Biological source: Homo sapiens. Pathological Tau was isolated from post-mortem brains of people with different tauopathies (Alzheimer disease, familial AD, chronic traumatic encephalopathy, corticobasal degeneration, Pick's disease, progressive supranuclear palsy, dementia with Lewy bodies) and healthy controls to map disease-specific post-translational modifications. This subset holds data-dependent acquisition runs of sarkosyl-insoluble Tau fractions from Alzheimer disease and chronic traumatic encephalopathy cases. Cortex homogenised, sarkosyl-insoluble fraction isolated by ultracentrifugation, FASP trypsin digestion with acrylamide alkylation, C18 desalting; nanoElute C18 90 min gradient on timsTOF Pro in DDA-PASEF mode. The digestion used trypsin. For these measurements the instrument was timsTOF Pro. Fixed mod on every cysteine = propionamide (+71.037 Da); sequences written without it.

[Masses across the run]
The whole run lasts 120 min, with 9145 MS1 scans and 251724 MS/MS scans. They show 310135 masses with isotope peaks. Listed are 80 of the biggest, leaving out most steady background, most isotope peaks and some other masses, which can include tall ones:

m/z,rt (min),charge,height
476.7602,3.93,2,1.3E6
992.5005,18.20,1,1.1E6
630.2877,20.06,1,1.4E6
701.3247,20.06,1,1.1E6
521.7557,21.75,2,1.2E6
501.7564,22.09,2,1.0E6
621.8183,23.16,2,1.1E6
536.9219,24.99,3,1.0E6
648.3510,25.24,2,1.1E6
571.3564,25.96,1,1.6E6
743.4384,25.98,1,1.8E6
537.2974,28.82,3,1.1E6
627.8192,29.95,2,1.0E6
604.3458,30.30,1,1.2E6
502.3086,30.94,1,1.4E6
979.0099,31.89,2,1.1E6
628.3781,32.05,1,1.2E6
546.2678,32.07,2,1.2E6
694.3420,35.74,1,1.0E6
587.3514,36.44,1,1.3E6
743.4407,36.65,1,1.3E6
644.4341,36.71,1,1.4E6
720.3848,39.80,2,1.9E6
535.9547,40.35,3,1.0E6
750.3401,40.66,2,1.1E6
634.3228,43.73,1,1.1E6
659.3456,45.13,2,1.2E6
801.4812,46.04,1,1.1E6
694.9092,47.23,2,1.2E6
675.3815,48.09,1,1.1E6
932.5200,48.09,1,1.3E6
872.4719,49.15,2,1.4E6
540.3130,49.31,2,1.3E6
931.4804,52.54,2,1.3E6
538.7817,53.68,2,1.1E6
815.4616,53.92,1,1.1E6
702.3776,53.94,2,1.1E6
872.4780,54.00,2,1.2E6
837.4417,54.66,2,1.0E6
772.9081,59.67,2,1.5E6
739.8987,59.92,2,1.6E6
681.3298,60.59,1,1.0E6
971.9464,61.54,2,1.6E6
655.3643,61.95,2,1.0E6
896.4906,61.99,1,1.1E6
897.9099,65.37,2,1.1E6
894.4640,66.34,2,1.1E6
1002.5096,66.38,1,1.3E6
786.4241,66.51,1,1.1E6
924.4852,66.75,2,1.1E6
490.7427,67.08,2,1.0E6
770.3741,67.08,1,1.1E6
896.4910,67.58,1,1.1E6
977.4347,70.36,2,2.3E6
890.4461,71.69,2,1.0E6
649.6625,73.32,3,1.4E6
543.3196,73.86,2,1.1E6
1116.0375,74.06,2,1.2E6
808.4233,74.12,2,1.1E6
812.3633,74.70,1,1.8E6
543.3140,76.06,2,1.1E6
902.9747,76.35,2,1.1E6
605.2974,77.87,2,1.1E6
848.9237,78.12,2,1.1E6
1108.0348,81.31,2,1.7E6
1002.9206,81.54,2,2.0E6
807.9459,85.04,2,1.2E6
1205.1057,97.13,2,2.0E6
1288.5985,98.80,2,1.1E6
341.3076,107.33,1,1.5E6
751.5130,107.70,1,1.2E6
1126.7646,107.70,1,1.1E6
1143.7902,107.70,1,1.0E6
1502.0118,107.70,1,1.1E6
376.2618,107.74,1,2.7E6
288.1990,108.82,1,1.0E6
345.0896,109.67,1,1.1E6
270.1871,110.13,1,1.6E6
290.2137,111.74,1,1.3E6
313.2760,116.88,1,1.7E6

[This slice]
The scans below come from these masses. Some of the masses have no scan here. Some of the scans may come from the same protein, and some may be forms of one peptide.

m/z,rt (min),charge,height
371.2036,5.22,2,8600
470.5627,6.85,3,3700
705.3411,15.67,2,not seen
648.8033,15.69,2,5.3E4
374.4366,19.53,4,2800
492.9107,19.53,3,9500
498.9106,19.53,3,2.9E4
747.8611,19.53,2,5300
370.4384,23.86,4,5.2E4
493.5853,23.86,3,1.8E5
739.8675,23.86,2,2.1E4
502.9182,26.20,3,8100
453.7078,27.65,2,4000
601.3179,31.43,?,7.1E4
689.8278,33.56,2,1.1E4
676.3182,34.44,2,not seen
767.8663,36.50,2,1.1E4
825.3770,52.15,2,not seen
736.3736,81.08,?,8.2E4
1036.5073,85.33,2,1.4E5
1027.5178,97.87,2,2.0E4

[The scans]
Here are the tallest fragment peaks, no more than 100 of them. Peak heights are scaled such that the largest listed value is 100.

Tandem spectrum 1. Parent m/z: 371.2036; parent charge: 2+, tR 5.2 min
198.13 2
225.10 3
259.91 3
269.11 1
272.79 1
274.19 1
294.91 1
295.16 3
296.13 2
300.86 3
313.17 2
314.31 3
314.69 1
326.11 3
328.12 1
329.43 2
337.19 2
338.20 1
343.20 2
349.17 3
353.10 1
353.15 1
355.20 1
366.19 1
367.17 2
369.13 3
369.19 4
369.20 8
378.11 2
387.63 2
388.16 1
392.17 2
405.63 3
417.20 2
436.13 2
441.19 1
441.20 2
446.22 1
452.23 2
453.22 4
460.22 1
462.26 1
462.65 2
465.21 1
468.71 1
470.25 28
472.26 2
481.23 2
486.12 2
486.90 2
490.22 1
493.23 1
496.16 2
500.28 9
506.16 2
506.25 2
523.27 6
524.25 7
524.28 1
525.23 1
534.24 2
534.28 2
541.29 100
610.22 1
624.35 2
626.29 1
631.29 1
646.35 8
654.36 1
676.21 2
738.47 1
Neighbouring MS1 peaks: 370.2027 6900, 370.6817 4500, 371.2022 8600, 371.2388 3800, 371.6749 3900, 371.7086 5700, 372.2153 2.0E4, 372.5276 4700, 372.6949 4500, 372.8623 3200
Assignments: 295.16 -> y2-NH3, 355.20 -> b4-H2O, 367.17 -> internal-ATGH, 369.20 -> y3, 452.23 -> y4-H2O, 453.22 -> y4-NH3, 470.25 -> y4, 523.27 -> y5-H2O, 524.25 -> y5-NH3, 541.29 -> y5, 654.36 -> y6
Best candidate: SLATGHR
Probability correct: 98%
From: Annexin A6 (ANXA6, P08133)

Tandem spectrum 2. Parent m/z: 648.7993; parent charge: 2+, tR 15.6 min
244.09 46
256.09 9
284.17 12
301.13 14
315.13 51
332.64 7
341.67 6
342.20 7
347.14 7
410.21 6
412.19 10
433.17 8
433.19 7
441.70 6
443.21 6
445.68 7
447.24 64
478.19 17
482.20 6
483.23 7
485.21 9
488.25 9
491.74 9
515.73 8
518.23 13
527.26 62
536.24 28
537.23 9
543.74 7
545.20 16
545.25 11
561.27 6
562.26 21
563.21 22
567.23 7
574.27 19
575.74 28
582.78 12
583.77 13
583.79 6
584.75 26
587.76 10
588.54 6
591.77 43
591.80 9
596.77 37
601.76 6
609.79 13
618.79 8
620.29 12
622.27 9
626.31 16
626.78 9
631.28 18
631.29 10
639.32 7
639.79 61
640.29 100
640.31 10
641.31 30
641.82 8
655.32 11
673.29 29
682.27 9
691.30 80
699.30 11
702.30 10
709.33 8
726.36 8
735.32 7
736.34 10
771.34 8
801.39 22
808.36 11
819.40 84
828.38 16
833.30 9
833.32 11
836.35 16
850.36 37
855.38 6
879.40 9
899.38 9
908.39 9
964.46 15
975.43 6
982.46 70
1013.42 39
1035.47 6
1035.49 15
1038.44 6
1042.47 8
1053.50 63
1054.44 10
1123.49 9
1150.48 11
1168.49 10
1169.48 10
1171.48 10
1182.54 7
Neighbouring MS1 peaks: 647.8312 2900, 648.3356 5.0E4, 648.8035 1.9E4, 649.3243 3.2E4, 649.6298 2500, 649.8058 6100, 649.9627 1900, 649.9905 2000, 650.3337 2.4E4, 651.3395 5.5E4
Assignments: 244.09 -> b2, 284.17 -> y2, 301.13 -> internal-YH, 315.13 -> b3, 410.21 -> y6²⁺, 447.24 -> y3, 478.19 -> b4, 491.74 -> y7²⁺, 527.26 -> y8²⁺, 536.24 -> internal-YKED, 545.20 -> internal-EDYH, 562.26 -> y4, 567.23 -> b9-NH3²⁺, 575.74 -> b9²⁺, 582.78 -> y9-H2O²⁺, 591.77 -> y9²⁺, 639.79 -> p-H2O²⁺, 640.29 -> p-NH3²⁺, 673.29 -> y5-H2O, 691.30 -> y5, 735.32 -> b6, 801.39 -> y6-H2O, 819.40 -> y6, 833.32 -> b7-NH3, 850.36 -> b7, 964.46 -> y7-H2O, 982.46 -> y7, 1013.42 -> b8, 1035.49 -> y8-H2O, 1053.50 -> y8, 1150.48 -> b9, 1182.54 -> y9
Best candidate: NEAYKEDYHK
Probability correct: 99%
From: Annexin A6 (ANXA6, P08133)

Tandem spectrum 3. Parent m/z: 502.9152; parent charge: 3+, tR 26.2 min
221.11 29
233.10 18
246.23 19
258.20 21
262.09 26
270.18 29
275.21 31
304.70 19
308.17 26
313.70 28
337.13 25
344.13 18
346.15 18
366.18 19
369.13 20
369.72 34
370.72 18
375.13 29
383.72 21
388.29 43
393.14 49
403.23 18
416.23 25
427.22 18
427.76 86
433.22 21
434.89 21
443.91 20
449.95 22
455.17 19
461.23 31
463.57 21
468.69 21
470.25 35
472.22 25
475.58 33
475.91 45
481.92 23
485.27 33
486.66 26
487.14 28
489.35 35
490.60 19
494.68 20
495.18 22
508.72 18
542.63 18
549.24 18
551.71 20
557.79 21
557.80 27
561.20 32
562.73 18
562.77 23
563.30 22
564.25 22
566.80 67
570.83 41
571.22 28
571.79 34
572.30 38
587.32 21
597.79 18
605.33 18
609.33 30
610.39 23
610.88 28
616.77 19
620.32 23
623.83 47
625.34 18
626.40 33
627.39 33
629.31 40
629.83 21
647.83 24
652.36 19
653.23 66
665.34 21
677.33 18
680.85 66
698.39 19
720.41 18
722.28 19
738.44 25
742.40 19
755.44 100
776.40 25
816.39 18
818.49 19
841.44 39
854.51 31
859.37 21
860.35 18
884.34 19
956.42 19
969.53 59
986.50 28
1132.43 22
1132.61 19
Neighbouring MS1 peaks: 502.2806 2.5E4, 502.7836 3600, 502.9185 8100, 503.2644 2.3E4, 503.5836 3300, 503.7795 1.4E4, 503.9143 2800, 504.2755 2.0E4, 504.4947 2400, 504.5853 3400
Assignments: 233.10 -> a2, 275.21 -> y2, 304.70 -> y5-H2O²⁺, 313.70 -> y5²⁺, 366.18 -> internal-VEH, 375.13 -> b3, 388.29 -> y3, 393.14 -> internal-NYD, 427.76 -> y7²⁺, 485.27 -> y8²⁺, 489.35 -> y4, 551.71 -> b9-NH3²⁺, 557.80 -> y9-H2O²⁺, 566.80 -> y9²⁺, 616.77 -> b10²⁺, 623.83 -> y10²⁺, 626.40 -> y5, 653.23 -> b5, 665.34 -> y11-H2O²⁺, 755.44 -> y6, 854.51 -> y7, 969.53 -> y8, 1132.61 -> y9
Best candidate: (fo)-MTNYDVEHTIKK
Probability correct: 80%
Other possibilities: MT(fo)NYDVEHTIKK 10%
The peaks do not settle the modification site.
From: Annexin A6 (ANXA6, P08133)

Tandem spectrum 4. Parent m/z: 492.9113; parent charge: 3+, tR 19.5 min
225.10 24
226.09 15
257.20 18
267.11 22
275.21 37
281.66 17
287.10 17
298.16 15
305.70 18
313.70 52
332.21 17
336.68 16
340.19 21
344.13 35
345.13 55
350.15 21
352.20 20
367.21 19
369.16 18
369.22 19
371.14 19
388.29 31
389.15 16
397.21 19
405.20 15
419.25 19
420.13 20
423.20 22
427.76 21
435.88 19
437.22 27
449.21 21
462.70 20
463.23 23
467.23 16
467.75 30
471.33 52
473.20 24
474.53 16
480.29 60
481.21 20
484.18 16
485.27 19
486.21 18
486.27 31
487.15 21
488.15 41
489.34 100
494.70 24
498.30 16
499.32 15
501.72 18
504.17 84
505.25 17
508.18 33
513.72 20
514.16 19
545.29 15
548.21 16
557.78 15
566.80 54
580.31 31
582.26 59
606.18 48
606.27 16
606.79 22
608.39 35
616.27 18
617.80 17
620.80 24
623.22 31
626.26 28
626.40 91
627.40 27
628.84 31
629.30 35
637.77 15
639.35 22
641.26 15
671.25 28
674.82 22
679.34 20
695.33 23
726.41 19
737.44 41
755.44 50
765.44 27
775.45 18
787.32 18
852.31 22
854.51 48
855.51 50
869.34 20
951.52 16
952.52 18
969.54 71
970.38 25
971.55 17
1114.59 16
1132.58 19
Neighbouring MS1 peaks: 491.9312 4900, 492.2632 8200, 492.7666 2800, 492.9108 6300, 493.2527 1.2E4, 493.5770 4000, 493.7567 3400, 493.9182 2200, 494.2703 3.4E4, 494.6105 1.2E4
Assignments: 257.20 -> y2-H2O, 275.21 -> y2, 313.70 -> y5²⁺, 369.22 -> y6-H2O²⁺, 388.29 -> y3, 419.25 -> y7-NH3²⁺, 427.76 -> y7²⁺, 467.23 -> internal-VEHT, 471.33 -> y4-H2O, 480.29 -> internal-HTIK, 485.27 -> y8²⁺, 489.34 -> y4, 494.70 -> b8²⁺, 508.18 -> b4, 566.80 -> y9²⁺, 606.18 -> b5-NH3, 608.39 -> y5-H2O, 623.22 -> b5, 626.40 -> y5, 737.44 -> y6-H2O, 755.44 -> y6, 854.51 -> y7, 855.51 -> y7 isotope, 951.52 -> y8-H2O, 952.52 -> y8-NH3, 969.54 -> y8, 970.38 -> b8-H2O, 1114.59 -> y9-H2O, 1132.58 -> y9
Best candidate: M(ox)T(-h2o)NYDVEHTIKK
Probability correct: 85%
From: Annexin A6 (ANXA6, P08133)

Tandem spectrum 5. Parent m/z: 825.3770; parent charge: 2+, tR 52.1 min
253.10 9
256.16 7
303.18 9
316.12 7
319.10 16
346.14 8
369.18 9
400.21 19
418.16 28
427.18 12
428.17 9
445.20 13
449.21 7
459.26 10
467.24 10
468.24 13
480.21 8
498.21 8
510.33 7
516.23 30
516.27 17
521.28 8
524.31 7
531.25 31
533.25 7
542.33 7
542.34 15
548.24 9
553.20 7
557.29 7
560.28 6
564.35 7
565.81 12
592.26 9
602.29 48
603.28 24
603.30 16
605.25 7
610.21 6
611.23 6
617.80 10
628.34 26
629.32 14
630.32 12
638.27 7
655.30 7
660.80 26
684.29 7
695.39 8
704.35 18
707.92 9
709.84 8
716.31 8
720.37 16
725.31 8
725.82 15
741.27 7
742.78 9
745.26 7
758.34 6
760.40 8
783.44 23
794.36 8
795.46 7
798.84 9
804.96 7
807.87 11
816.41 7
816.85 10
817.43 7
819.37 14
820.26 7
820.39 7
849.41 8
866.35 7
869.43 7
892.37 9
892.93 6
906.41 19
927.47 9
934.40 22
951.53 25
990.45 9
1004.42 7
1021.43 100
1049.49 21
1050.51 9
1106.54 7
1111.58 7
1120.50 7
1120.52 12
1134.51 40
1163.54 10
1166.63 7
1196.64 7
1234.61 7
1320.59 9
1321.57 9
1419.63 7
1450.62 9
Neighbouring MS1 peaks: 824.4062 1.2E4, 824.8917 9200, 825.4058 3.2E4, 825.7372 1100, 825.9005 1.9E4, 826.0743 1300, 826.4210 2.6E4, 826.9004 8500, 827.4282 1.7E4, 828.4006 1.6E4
Assignments: 316.12 -> internal-EDA, 427.18 -> b4-H2O, 445.20 -> b4, 498.21 -> b5-H2O, 516.23 -> b5, 516.27 -> y4, 603.28 -> y11²⁺, 603.30 -> y5, 629.32 -> b6, 660.80 -> y12²⁺, 704.35 -> y6, 716.31 -> y13-H2O²⁺, 725.31 -> y13²⁺, 816.85 -> p-NH3²⁺, 819.37 -> y7, 906.41 -> y8, 1004.42 -> y9-NH3, 1021.43 -> y9, 1134.51 -> y10, 1320.59 -> y12
Best candidate: SLEDALS(fo)SDTSGHFR
Probability correct: 60%
Other possibilities: SLEDALSS(fo)DTSGHFR 30%
The peaks do not settle the modification site.
From: Annexin A6 (ANXA6, P08133)

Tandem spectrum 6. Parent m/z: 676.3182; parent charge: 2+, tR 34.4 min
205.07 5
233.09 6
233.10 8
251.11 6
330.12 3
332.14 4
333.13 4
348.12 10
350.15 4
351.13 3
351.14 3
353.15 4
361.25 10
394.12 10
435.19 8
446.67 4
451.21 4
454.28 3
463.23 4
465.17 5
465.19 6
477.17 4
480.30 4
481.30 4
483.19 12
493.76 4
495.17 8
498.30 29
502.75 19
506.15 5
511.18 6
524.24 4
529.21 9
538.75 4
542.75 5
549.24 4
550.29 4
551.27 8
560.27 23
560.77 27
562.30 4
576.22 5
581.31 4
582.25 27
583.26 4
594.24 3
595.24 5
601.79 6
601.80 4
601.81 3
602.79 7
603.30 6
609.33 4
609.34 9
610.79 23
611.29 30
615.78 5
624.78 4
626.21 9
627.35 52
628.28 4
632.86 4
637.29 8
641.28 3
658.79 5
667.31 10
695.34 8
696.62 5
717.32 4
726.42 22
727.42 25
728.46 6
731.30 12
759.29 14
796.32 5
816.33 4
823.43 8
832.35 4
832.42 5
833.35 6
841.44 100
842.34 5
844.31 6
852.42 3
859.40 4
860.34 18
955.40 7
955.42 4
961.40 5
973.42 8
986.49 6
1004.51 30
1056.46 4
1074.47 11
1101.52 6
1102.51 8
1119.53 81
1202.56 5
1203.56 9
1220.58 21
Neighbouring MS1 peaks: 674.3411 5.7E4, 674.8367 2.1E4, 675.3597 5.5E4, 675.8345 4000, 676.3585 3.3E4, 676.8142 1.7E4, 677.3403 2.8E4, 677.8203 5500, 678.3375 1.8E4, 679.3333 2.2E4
Assignments: 348.12 -> b3, 361.25 -> y3, 394.12 -> internal-N(deam)YD, 495.17 -> internal-TN(deam)YD, 498.30 -> y4, 502.75 -> y8²⁺, 551.27 -> y9-H2O²⁺, 560.27 -> y9²⁺, 560.77 -> y9²⁺ isotope, 601.79 -> y10-H2O²⁺, 610.79 -> y10²⁺, 611.29 -> y10²⁺ isotope, 626.21 -> b5, 627.35 -> y5, 667.31 -> p-H2O²⁺, 726.42 -> y6, 823.43 -> y7-H2O, 841.44 -> y7, 986.49 -> y8-H2O, 1004.51 -> y8, 1101.52 -> y9-H2O, 1102.51 -> y9-NH3, 1119.53 -> y9, 1202.56 -> y10-H2O, 1203.56 -> y10-NH3, 1220.58 -> y10
Best candidate: MTN(deam)YDVEHTIK
Probability correct: 99%
From: Annexin A6 (ANXA6, P08133)

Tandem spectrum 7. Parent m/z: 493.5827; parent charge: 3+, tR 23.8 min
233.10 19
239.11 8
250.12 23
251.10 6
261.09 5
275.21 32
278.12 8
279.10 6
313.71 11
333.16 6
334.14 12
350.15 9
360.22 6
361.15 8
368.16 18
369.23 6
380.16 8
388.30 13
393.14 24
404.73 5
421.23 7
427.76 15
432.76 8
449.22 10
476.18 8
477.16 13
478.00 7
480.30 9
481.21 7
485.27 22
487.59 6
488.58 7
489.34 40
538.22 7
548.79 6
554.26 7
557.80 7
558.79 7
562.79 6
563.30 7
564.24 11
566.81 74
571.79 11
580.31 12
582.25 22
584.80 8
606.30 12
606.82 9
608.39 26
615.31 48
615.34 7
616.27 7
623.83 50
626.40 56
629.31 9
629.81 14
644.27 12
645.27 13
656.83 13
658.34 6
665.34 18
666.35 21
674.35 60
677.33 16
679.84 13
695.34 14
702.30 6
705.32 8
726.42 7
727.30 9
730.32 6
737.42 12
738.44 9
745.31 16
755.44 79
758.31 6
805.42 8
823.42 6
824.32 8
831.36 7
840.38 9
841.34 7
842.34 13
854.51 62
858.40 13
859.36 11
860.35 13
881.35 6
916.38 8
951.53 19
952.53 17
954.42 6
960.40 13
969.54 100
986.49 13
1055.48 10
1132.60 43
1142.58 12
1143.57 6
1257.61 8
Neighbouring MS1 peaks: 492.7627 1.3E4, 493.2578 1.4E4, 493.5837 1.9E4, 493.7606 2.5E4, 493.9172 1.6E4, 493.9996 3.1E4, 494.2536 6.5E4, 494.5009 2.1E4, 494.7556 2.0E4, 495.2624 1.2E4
Relative to scan 4, the neutral mass is about 2.01 Da heavier. Shared peaks include scan 4's y5²⁺, y6, y7, y7²⁺, y8, y8²⁺, y9 and y9²⁺.
Assignments: 233.10 -> b2, 239.11 -> internal-HT, 251.10 -> internal-YD-CO, 275.21 -> y2, 279.10 -> internal-YD, 313.71 -> y5²⁺, 368.16 -> internal-EHT, 369.23 -> y6-H2O²⁺, 388.30 -> y3, 393.14 -> internal-NYD, 427.76 -> y7²⁺, 480.30 -> internal-HTIK, 481.21 -> internal-DVEH, 485.27 -> y8²⁺, 487.59 -> p-H2O³⁺, 489.34 -> y4, 557.80 -> y9-H2O²⁺, 566.81 -> y9²⁺, 608.39 -> y5-H2O, 615.31 -> y10-NH3²⁺, 623.83 -> y10²⁺, 626.40 -> y5, 665.34 -> y11-H2O²⁺, 674.35 -> y11²⁺, 737.42 -> y6-H2O, 755.44 -> y6, 854.51 -> y7, 951.53 -> y8-H2O, 952.53 -> y8-NH3, 969.54 -> y8, 1132.60 -> y9
Best candidate: MTNYDVEHTIKK
Probability correct: 99%
From: Annexin A6 (ANXA6, P08133)

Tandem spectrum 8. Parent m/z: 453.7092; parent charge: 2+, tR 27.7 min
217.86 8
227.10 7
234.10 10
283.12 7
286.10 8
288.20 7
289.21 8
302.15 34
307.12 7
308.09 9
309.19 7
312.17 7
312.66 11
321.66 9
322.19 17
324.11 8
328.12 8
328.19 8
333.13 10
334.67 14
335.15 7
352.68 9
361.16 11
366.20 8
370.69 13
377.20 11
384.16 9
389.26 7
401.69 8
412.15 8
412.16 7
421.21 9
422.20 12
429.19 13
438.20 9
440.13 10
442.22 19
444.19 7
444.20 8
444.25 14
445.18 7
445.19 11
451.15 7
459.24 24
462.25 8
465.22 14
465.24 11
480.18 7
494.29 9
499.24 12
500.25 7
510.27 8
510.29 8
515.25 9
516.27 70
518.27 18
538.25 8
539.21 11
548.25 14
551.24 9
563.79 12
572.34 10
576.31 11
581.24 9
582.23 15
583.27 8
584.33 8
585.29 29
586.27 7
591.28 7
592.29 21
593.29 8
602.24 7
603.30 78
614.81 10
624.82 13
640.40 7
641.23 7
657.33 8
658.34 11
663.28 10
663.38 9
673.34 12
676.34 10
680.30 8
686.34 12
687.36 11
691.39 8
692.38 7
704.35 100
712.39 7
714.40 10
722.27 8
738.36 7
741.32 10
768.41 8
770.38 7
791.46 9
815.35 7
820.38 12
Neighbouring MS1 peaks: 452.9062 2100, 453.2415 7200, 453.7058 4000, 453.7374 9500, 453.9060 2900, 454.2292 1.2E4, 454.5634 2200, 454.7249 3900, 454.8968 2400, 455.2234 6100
Assignments: 286.10 -> b3-H2O, 302.15 -> y5²⁺, 322.19 -> y2, 442.22 -> y3-NH3, 445.19 -> p-NH3²⁺, 459.24 -> y3, 499.24 -> y4-NH3, 516.27 -> y4, 585.29 -> y5-H2O, 586.27 -> y5-NH3, 603.30 -> y5, 686.34 -> y6-H2O, 704.35 -> y6
Best candidate: SDTSGHFR
Probability correct: 99%
From: Annexin A6 (ANXA6, P08133)

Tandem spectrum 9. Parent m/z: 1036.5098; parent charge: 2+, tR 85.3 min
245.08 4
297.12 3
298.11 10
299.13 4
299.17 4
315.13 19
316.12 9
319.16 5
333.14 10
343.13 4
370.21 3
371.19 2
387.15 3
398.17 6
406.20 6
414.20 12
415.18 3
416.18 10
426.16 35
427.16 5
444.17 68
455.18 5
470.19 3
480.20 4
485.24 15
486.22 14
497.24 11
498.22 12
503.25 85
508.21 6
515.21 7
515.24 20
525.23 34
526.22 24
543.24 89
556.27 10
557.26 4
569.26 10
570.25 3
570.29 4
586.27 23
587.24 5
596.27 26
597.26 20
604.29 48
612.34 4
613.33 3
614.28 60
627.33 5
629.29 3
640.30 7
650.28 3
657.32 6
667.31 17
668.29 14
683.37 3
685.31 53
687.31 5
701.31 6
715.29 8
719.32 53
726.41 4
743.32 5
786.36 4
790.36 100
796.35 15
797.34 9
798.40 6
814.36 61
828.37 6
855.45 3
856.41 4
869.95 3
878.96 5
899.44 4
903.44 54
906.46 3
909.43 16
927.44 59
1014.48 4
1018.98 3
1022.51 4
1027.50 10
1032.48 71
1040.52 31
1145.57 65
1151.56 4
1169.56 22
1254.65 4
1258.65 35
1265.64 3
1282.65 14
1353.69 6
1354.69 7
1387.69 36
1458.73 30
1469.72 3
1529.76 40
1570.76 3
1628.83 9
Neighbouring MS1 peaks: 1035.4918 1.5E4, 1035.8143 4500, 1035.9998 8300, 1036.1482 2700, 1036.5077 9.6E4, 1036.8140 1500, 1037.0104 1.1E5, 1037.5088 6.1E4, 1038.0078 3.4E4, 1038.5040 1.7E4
Assignments: 245.08 -> b2, 298.11 -> b3-H2O, 299.17 -> internal-AQV, 315.13 -> internal-DAQ, 316.12 -> b3, 319.16 -> y3, 371.19 -> internal-VAAE, 406.20 -> y4, 414.20 -> internal-DAQV, 416.18 -> a4, 426.16 -> b4-H2O, 444.17 -> b4, 485.24 -> y5-H2O, 486.22 -> y5-NH3, 503.25 -> y5, 515.24 -> a5, 525.23 -> b5-H2O, 526.22 -> b5-NH3, 543.24 -> b5, 596.27 -> b6-H2O, 597.26 -> b6-NH3, 604.29 -> y6, 614.28 -> b6, 657.32 -> a7, 667.31 -> b7-H2O, 668.29 -> b7-NH3, 685.31 -> b7, 701.31 -> y7-H2O, 719.32 -> y7, 786.36 -> a8, 790.36 -> y8, 796.35 -> b8-H2O, 797.34 -> b8-NH3, 814.36 -> b8, 869.95 -> y17-H2O²⁺, 878.96 -> y17²⁺, 899.44 -> a9, 903.44 -> y9, 909.43 -> b9-H2O, 927.44 -> b9, 1014.48 -> y10-H2O, 1022.51 -> b10-H2O, 1027.50 -> p-H2O²⁺, 1032.48 -> y10, 1040.52 -> b10, 1145.57 -> y11, 1151.56 -> b11-H2O, 1169.56 -> b11, 1254.65 -> a12, 1258.65 -> y12, 1265.64 -> b12-NH3, 1282.65 -> b12, 1353.69 -> b13, 1354.69 -> b13 isotope, 1387.69 -> y13, 1458.73 -> y14, 1529.76 -> y15, 1628.83 -> y16
Best candidate: EDAQVAAEILEIADTPSGDK
Probability correct: 99%
From: Annexin A6 (ANXA6, P08133)

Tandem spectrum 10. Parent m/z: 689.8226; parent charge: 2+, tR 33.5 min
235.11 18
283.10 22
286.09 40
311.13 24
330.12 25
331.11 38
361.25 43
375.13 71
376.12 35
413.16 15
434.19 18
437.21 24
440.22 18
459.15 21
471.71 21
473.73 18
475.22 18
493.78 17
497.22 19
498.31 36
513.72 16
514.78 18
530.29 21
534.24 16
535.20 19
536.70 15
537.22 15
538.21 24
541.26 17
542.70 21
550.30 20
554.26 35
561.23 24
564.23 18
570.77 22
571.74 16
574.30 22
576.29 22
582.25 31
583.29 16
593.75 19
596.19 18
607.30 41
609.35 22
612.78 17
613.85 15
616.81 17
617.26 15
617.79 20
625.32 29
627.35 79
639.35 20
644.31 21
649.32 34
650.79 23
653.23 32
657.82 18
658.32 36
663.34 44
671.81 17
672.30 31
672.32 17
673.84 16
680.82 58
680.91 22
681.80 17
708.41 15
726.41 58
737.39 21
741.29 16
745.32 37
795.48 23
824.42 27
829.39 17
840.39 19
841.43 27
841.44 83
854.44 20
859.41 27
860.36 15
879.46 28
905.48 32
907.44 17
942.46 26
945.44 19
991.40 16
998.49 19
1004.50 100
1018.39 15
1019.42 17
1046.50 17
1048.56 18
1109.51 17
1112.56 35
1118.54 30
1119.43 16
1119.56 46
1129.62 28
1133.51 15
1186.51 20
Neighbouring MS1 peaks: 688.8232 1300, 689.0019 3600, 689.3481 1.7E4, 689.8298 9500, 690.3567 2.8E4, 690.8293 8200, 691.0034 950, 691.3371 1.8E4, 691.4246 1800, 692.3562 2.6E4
Relative to scan 6, this peptide measures about 27.01 Da heavier. Shared peaks include scan 6's y3, y4, y5, y6, y7 and y8. Moved by the same mass: that scan's b3 to 375.13, b5 to 653.23.
Assignments: 361.25 -> y3, 375.13 -> b3, 498.31 -> y4, 627.35 -> y5, 653.23 -> b5, 680.82 -> p-H2O²⁺, 708.41 -> y6-H2O, 726.41 -> y6, 824.42 -> y7-NH3, 841.44 -> y7, 1004.50 -> y8, 1018.39 -> b8, 1118.54 -> y9, 1119.43 -> b9
Best candidate: (fo)-MTNYDVEHTIK
Probability correct: 60%
Other possibilities: MT(fo)NYDVEHTIK 15%
The peaks do not settle the modification site.
From: Annexin A6 (ANXA6, P08133), if the peptide is right

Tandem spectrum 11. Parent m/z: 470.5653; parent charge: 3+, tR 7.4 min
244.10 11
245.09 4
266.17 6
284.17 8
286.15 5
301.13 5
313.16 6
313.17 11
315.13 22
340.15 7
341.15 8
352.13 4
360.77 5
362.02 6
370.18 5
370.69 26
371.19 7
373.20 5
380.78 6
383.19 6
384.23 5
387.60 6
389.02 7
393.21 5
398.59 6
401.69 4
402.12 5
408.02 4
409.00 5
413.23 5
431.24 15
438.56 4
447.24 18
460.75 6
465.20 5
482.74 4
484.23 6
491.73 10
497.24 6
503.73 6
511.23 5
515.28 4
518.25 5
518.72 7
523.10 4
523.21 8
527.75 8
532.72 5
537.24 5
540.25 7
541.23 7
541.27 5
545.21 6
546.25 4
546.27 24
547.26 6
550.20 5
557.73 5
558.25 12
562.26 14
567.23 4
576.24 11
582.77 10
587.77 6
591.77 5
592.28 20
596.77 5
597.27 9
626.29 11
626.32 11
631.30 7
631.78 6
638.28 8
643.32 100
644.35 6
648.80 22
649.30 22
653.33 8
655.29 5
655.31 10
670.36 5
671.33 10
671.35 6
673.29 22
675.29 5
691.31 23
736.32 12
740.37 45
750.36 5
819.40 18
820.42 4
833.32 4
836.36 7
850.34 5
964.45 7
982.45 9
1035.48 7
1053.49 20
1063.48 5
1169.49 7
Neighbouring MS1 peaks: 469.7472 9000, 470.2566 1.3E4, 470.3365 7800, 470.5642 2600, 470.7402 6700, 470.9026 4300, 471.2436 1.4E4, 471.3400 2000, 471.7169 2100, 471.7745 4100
Against scan 2, the neutral mass is about 113.09 Da heavier. Shared peaks include scan 2's y3, y4, y5, y6, y7, y7²⁺, y8 and y9²⁺.
Assignments: 284.17 -> y2, 315.13 -> internal-NEA, 340.15 -> b3-NH3, 401.69 -> y6-NH3²⁺, 447.24 -> y3, 482.74 -> y7-H2O²⁺, 491.73 -> y7²⁺, 518.25 -> y8-H2O²⁺, 562.26 -> y4, 582.77 -> y9-H2O²⁺, 591.77 -> y9²⁺, 648.80 -> y10²⁺, 649.30 -> y10²⁺ isotope, 673.29 -> y5-H2O, 691.31 -> y5, 819.40 -> y6, 964.45 -> y7-H2O, 982.45 -> y7, 1035.48 -> y8-H2O, 1053.49 -> y8
Best candidate: INEAYKEDYHK
Probability correct: 99%
From: Annexin A6 (ANXA6, P08133)

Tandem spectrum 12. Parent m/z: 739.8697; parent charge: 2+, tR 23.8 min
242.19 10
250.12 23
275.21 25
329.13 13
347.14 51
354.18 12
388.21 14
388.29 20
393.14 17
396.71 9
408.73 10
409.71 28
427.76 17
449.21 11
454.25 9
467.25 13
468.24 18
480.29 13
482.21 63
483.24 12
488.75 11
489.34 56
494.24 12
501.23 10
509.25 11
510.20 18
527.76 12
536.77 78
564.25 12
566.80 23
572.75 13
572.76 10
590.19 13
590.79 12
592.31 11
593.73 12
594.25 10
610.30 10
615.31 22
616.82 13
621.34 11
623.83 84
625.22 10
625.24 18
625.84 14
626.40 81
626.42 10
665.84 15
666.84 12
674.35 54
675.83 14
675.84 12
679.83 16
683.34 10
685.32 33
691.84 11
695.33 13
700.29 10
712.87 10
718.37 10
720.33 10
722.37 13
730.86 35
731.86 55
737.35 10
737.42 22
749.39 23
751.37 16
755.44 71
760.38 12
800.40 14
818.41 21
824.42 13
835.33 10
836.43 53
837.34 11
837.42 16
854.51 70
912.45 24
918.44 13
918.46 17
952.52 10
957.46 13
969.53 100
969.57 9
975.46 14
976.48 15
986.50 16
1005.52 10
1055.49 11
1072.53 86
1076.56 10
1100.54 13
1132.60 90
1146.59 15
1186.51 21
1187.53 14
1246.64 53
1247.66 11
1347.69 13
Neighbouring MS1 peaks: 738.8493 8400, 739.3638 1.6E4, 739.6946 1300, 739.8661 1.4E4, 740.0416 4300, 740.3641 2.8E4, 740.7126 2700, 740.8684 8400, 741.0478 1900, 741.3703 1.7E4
The same neutral mass as scan 7, in a different charge state and at about the same time. Recurring here: scan 7's y6, y7, y7²⁺, y8, y9, y9²⁺, y10²⁺ and y11²⁺.
Assignments: 242.19 -> internal-IK, 275.21 -> y2, 329.13 -> b3-H2O, 347.14 -> b3, 388.29 -> y3, 393.14 -> internal-NYD, 427.76 -> y7²⁺, 480.29 -> internal-HTIK, 482.21 -> a4, 489.34 -> y4, 510.20 -> b4, 566.80 -> y9²⁺, 594.25 -> b10-NH3²⁺, 615.31 -> y10-NH3²⁺, 623.83 -> y10²⁺, 625.22 -> b5, 626.40 -> y5, 665.84 -> y11-NH3²⁺, 674.35 -> y11²⁺, 730.86 -> p-H2O²⁺, 737.42 -> y6-H2O, 755.44 -> y6, 835.33 -> b7-H2O, 854.51 -> y7, 952.52 -> y8-NH3, 969.53 -> y8, 1132.60 -> y9, 1186.51 -> b10-H2O, 1246.64 -> y10, 1347.69 -> y11
Best candidate: MTNYDVEHTIKK
Probability correct: 99%
From: Annexin A6 (ANXA6, P08133)

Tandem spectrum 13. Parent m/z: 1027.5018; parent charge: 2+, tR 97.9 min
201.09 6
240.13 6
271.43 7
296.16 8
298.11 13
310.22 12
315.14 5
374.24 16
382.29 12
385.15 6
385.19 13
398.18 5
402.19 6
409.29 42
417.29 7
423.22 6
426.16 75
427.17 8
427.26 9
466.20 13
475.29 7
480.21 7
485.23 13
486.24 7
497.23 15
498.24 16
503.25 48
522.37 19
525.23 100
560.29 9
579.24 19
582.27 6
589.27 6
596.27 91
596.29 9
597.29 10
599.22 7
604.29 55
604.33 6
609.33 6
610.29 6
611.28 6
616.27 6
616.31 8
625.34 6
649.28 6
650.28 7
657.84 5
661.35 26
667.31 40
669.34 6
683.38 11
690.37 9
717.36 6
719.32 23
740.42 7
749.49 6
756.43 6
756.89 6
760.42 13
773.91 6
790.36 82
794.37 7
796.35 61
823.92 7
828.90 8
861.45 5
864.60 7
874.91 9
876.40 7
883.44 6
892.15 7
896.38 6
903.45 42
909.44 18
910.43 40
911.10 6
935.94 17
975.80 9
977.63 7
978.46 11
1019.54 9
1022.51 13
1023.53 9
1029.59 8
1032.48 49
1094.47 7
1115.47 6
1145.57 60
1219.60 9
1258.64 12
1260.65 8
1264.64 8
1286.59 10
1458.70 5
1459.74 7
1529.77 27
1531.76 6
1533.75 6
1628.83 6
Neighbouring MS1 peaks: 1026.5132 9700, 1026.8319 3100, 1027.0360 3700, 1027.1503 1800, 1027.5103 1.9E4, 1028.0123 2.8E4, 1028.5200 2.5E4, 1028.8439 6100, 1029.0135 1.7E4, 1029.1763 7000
Relative to scan 9, the neutral mass is about 18.02 Da lighter. The peaks in common include scan 9's y7, y8, y9, y10, y11, y12, y15 and y16. Shifted by that mass: scan 9's b3 to 298.11, b4 to 426.16, b5 to 525.23, b6 to 596.27, b7 to 667.31.
Assignments: 298.11 -> b3, 426.16 -> b4, 427.26 -> internal-AEIL, 485.23 -> y5-H2O, 503.25 -> y5, 525.23 -> b5, 579.24 -> b6-NH3, 596.27 -> b6, 604.29 -> y6, 650.28 -> b7-NH3, 667.31 -> b7, 719.32 -> y7, 756.89 -> y15-NH3²⁺, 790.36 -> y8, 796.35 -> b8, 903.45 -> y9, 909.44 -> b9, 1022.51 -> b10, 1032.48 -> y10, 1145.57 -> y11, 1258.64 -> y12, 1264.64 -> b12, 1529.77 -> y15, 1533.75 -> b15-H2O, 1628.83 -> y16
Best candidate: (pyro)-EDAQVAAEILEIADTPSGDK
Probability correct: 75%
From: Annexin A6 (ANXA6, P08133), if the peptide is right

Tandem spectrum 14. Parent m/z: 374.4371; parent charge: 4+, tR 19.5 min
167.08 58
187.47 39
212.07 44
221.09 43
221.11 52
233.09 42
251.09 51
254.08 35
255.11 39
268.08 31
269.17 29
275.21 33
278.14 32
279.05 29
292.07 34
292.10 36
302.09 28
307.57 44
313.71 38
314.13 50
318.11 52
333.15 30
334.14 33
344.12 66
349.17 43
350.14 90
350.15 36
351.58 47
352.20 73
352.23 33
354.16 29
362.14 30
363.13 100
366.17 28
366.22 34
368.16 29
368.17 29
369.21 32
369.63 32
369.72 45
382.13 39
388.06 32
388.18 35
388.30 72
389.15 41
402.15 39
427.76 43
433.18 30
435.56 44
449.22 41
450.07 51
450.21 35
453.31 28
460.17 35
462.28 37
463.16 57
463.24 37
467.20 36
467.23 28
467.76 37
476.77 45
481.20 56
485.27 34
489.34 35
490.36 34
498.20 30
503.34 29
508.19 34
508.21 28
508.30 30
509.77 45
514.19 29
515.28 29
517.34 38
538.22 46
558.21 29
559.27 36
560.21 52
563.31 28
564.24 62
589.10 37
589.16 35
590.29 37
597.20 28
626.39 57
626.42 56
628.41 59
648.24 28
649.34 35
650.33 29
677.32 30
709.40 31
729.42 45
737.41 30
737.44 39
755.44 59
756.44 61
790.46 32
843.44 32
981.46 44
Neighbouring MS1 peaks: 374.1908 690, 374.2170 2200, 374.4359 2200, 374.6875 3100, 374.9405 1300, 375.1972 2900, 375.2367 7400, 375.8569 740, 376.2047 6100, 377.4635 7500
Compared with scan 7, this peptide measures about 15.99 Da heavier. Shared peaks include scan 7's y2, y3, y4, y5, y5²⁺, y6, y7²⁺ and y8²⁺.
Assignments: 221.09 -> a2, 275.21 -> y2, 313.71 -> y5²⁺, 363.13 -> b3, 388.30 -> y3, 427.76 -> y7²⁺, 450.21 -> b11³⁺, 485.27 -> y8²⁺, 489.34 -> y4, 508.19 -> b4-H2O, 626.39 -> y5, 737.44 -> y6-H2O, 755.44 -> y6
Best candidate: M(ox)TNYDVEHTIKK
Probability correct: 99%
From: Annexin A6 (ANXA6, P08133)

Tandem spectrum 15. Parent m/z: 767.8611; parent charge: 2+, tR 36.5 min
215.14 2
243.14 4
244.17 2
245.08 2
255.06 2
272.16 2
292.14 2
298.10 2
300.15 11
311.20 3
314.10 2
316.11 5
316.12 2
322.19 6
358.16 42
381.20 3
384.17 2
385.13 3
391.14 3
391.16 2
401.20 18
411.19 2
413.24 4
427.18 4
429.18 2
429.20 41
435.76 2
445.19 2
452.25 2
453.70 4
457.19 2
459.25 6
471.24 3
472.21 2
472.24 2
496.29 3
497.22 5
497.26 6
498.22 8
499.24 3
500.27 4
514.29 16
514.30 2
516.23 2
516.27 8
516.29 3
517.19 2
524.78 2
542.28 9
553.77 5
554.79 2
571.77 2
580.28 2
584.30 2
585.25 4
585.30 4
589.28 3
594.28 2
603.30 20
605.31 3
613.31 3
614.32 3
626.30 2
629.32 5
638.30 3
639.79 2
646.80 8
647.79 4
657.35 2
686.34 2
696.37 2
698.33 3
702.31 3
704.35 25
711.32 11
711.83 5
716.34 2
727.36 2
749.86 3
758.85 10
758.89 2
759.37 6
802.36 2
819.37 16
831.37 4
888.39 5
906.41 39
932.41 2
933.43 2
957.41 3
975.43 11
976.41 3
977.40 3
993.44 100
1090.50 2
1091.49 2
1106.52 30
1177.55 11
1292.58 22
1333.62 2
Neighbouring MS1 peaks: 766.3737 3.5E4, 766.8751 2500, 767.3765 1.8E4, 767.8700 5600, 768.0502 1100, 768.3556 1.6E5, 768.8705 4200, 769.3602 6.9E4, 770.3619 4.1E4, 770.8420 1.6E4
Against scan 8, this peptide measures about 628.30 Da heavier. Shared peaks include scan 8's y2, y3, y4, y5 and y6.
Assignments: 215.14 -> a2, 243.14 -> b2, 272.16 -> internal-ALS, 298.10 -> internal-EDA-H2O, 300.15 -> internal-DAL, 316.11 -> internal-EDA, 322.19 -> y2, 358.16 -> b3, 401.20 -> a4, 411.19 -> b4-H2O, 429.20 -> b4, 445.19 -> y8-NH3²⁺, 453.70 -> y8²⁺, 459.25 -> y3, 497.22 -> y9²⁺, 499.24 -> y4-NH3, 514.29 -> a5, 516.27 -> y4, 542.28 -> b5, 553.77 -> y10²⁺, 580.28 -> y11-H2O²⁺, 585.30 -> y5-H2O, 589.28 -> y11²⁺, 603.30 -> y5, 629.32 -> b6, 646.80 -> y12²⁺, 686.34 -> y6-H2O, 698.33 -> b7-H2O, 702.31 -> y13-H2O²⁺, 704.35 -> y6, 711.32 -> y13²⁺, 716.34 -> b7, 758.85 -> p-H2O²⁺, 802.36 -> y7-NH3, 819.37 -> y7, 831.37 -> b8, 888.39 -> y8-H2O, 906.41 -> y8, 932.41 -> b9, 975.43 -> y9-H2O, 976.41 -> y9-NH3, 993.44 -> y9, 1106.52 -> y10, 1177.55 -> y11, 1292.58 -> y12
Best candidate: LEDALSSDTSGHFR
Probability correct: 99%
From: Annexin A6 (ANXA6, P08133)

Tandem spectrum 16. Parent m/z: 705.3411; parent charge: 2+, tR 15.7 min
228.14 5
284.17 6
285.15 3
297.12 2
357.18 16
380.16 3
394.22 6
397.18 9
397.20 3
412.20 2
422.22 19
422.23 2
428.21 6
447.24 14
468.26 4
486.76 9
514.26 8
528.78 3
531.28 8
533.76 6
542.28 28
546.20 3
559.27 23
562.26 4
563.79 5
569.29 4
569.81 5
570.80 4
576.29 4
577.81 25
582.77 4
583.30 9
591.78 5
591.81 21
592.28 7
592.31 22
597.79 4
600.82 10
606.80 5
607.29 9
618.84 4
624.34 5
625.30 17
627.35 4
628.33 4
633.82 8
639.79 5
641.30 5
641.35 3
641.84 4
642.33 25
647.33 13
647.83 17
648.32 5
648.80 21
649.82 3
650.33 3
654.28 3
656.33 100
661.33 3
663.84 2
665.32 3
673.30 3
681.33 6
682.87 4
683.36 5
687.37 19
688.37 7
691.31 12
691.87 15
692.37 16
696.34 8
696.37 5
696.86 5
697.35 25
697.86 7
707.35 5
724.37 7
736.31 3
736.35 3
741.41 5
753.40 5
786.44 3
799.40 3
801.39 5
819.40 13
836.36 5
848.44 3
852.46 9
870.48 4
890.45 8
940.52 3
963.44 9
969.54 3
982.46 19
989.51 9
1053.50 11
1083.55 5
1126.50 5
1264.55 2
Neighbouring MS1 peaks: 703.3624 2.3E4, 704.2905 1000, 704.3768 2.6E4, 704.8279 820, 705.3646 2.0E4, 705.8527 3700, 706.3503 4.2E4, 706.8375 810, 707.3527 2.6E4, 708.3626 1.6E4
The same neutral mass as scan 11, in a different charge state, but 8 min later. The peaks in common include scan 11's y3, y4, y5, y6, y7, y8, y9²⁺ and y10²⁺.
Assignments: 228.14 -> b2, 284.17 -> y2, 357.18 -> b3, 428.21 -> b4, 447.24 -> y3, 562.26 -> y4, 582.77 -> y9-H2O²⁺, 591.78 -> y9²⁺, 639.79 -> y10-H2O²⁺, 648.80 -> y10²⁺, 673.30 -> y5-H2O, 691.31 -> y5, 696.34 -> p-H2O²⁺, 801.39 -> y6-H2O, 819.40 -> y6, 963.44 -> b8, 982.46 -> y7, 1053.50 -> y8, 1126.50 -> b9
Best candidate: INEAYKEDYHK
Probability correct: 99%
From: Annexin A6 (ANXA6, P08133)

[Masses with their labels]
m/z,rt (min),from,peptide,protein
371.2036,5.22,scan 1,SLATGHR,ANXA6
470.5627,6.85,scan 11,INEAYKEDYHK,ANXA6
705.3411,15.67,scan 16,INEAYKEDYHK,ANXA6
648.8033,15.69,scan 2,NEAYKEDYHK,ANXA6
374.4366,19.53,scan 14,M(ox)TNYDVEHTIKK,ANXA6
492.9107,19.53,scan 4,M(ox)T(-h2o)NYDVEHTIKK,ANXA6
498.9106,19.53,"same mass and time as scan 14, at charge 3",M(ox)TNYDVEHTIKK,ANXA6
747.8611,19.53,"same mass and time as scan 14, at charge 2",M(ox)TNYDVEHTIKK,ANXA6
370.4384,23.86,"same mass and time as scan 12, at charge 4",MTNYDVEHTIKK,ANXA6
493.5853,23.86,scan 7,MTNYDVEHTIKK,ANXA6
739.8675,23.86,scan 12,MTNYDVEHTIKK,ANXA6
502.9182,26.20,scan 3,(fo)-MTNYDVEHTIKK (site uncertain),ANXA6
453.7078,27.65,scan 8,SDTSGHFR,ANXA6
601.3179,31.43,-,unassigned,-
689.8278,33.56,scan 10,(fo)-MTNYDVEHTIK (uncertain),"ANXA6, if the peptide is right"
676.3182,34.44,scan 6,MTN(deam)YDVEHTIK,ANXA6
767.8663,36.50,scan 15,LEDALSSDTSGHFR,ANXA6
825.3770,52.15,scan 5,SLEDALS(fo)SDTSGHFR (site uncertain),ANXA6
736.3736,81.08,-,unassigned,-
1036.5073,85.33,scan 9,EDAQVAAEILEIADTPSGDK,ANXA6
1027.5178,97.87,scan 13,(pyro)-EDAQVAAEILEIADTPSGDK (uncertain),"ANXA6, if the peptide is right"

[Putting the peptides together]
- Scans 1, 2, 3, 4, 5, 6, 7, 8, 9, 11, 12, 14, 15 and 16: 9 peptides of Annexin A6 (ANXA6, P08133). These scans cover residues 473-498, 503-509, 521-540 and 569-580 of its 673 residues. Scans 10 and 13 may belong here too.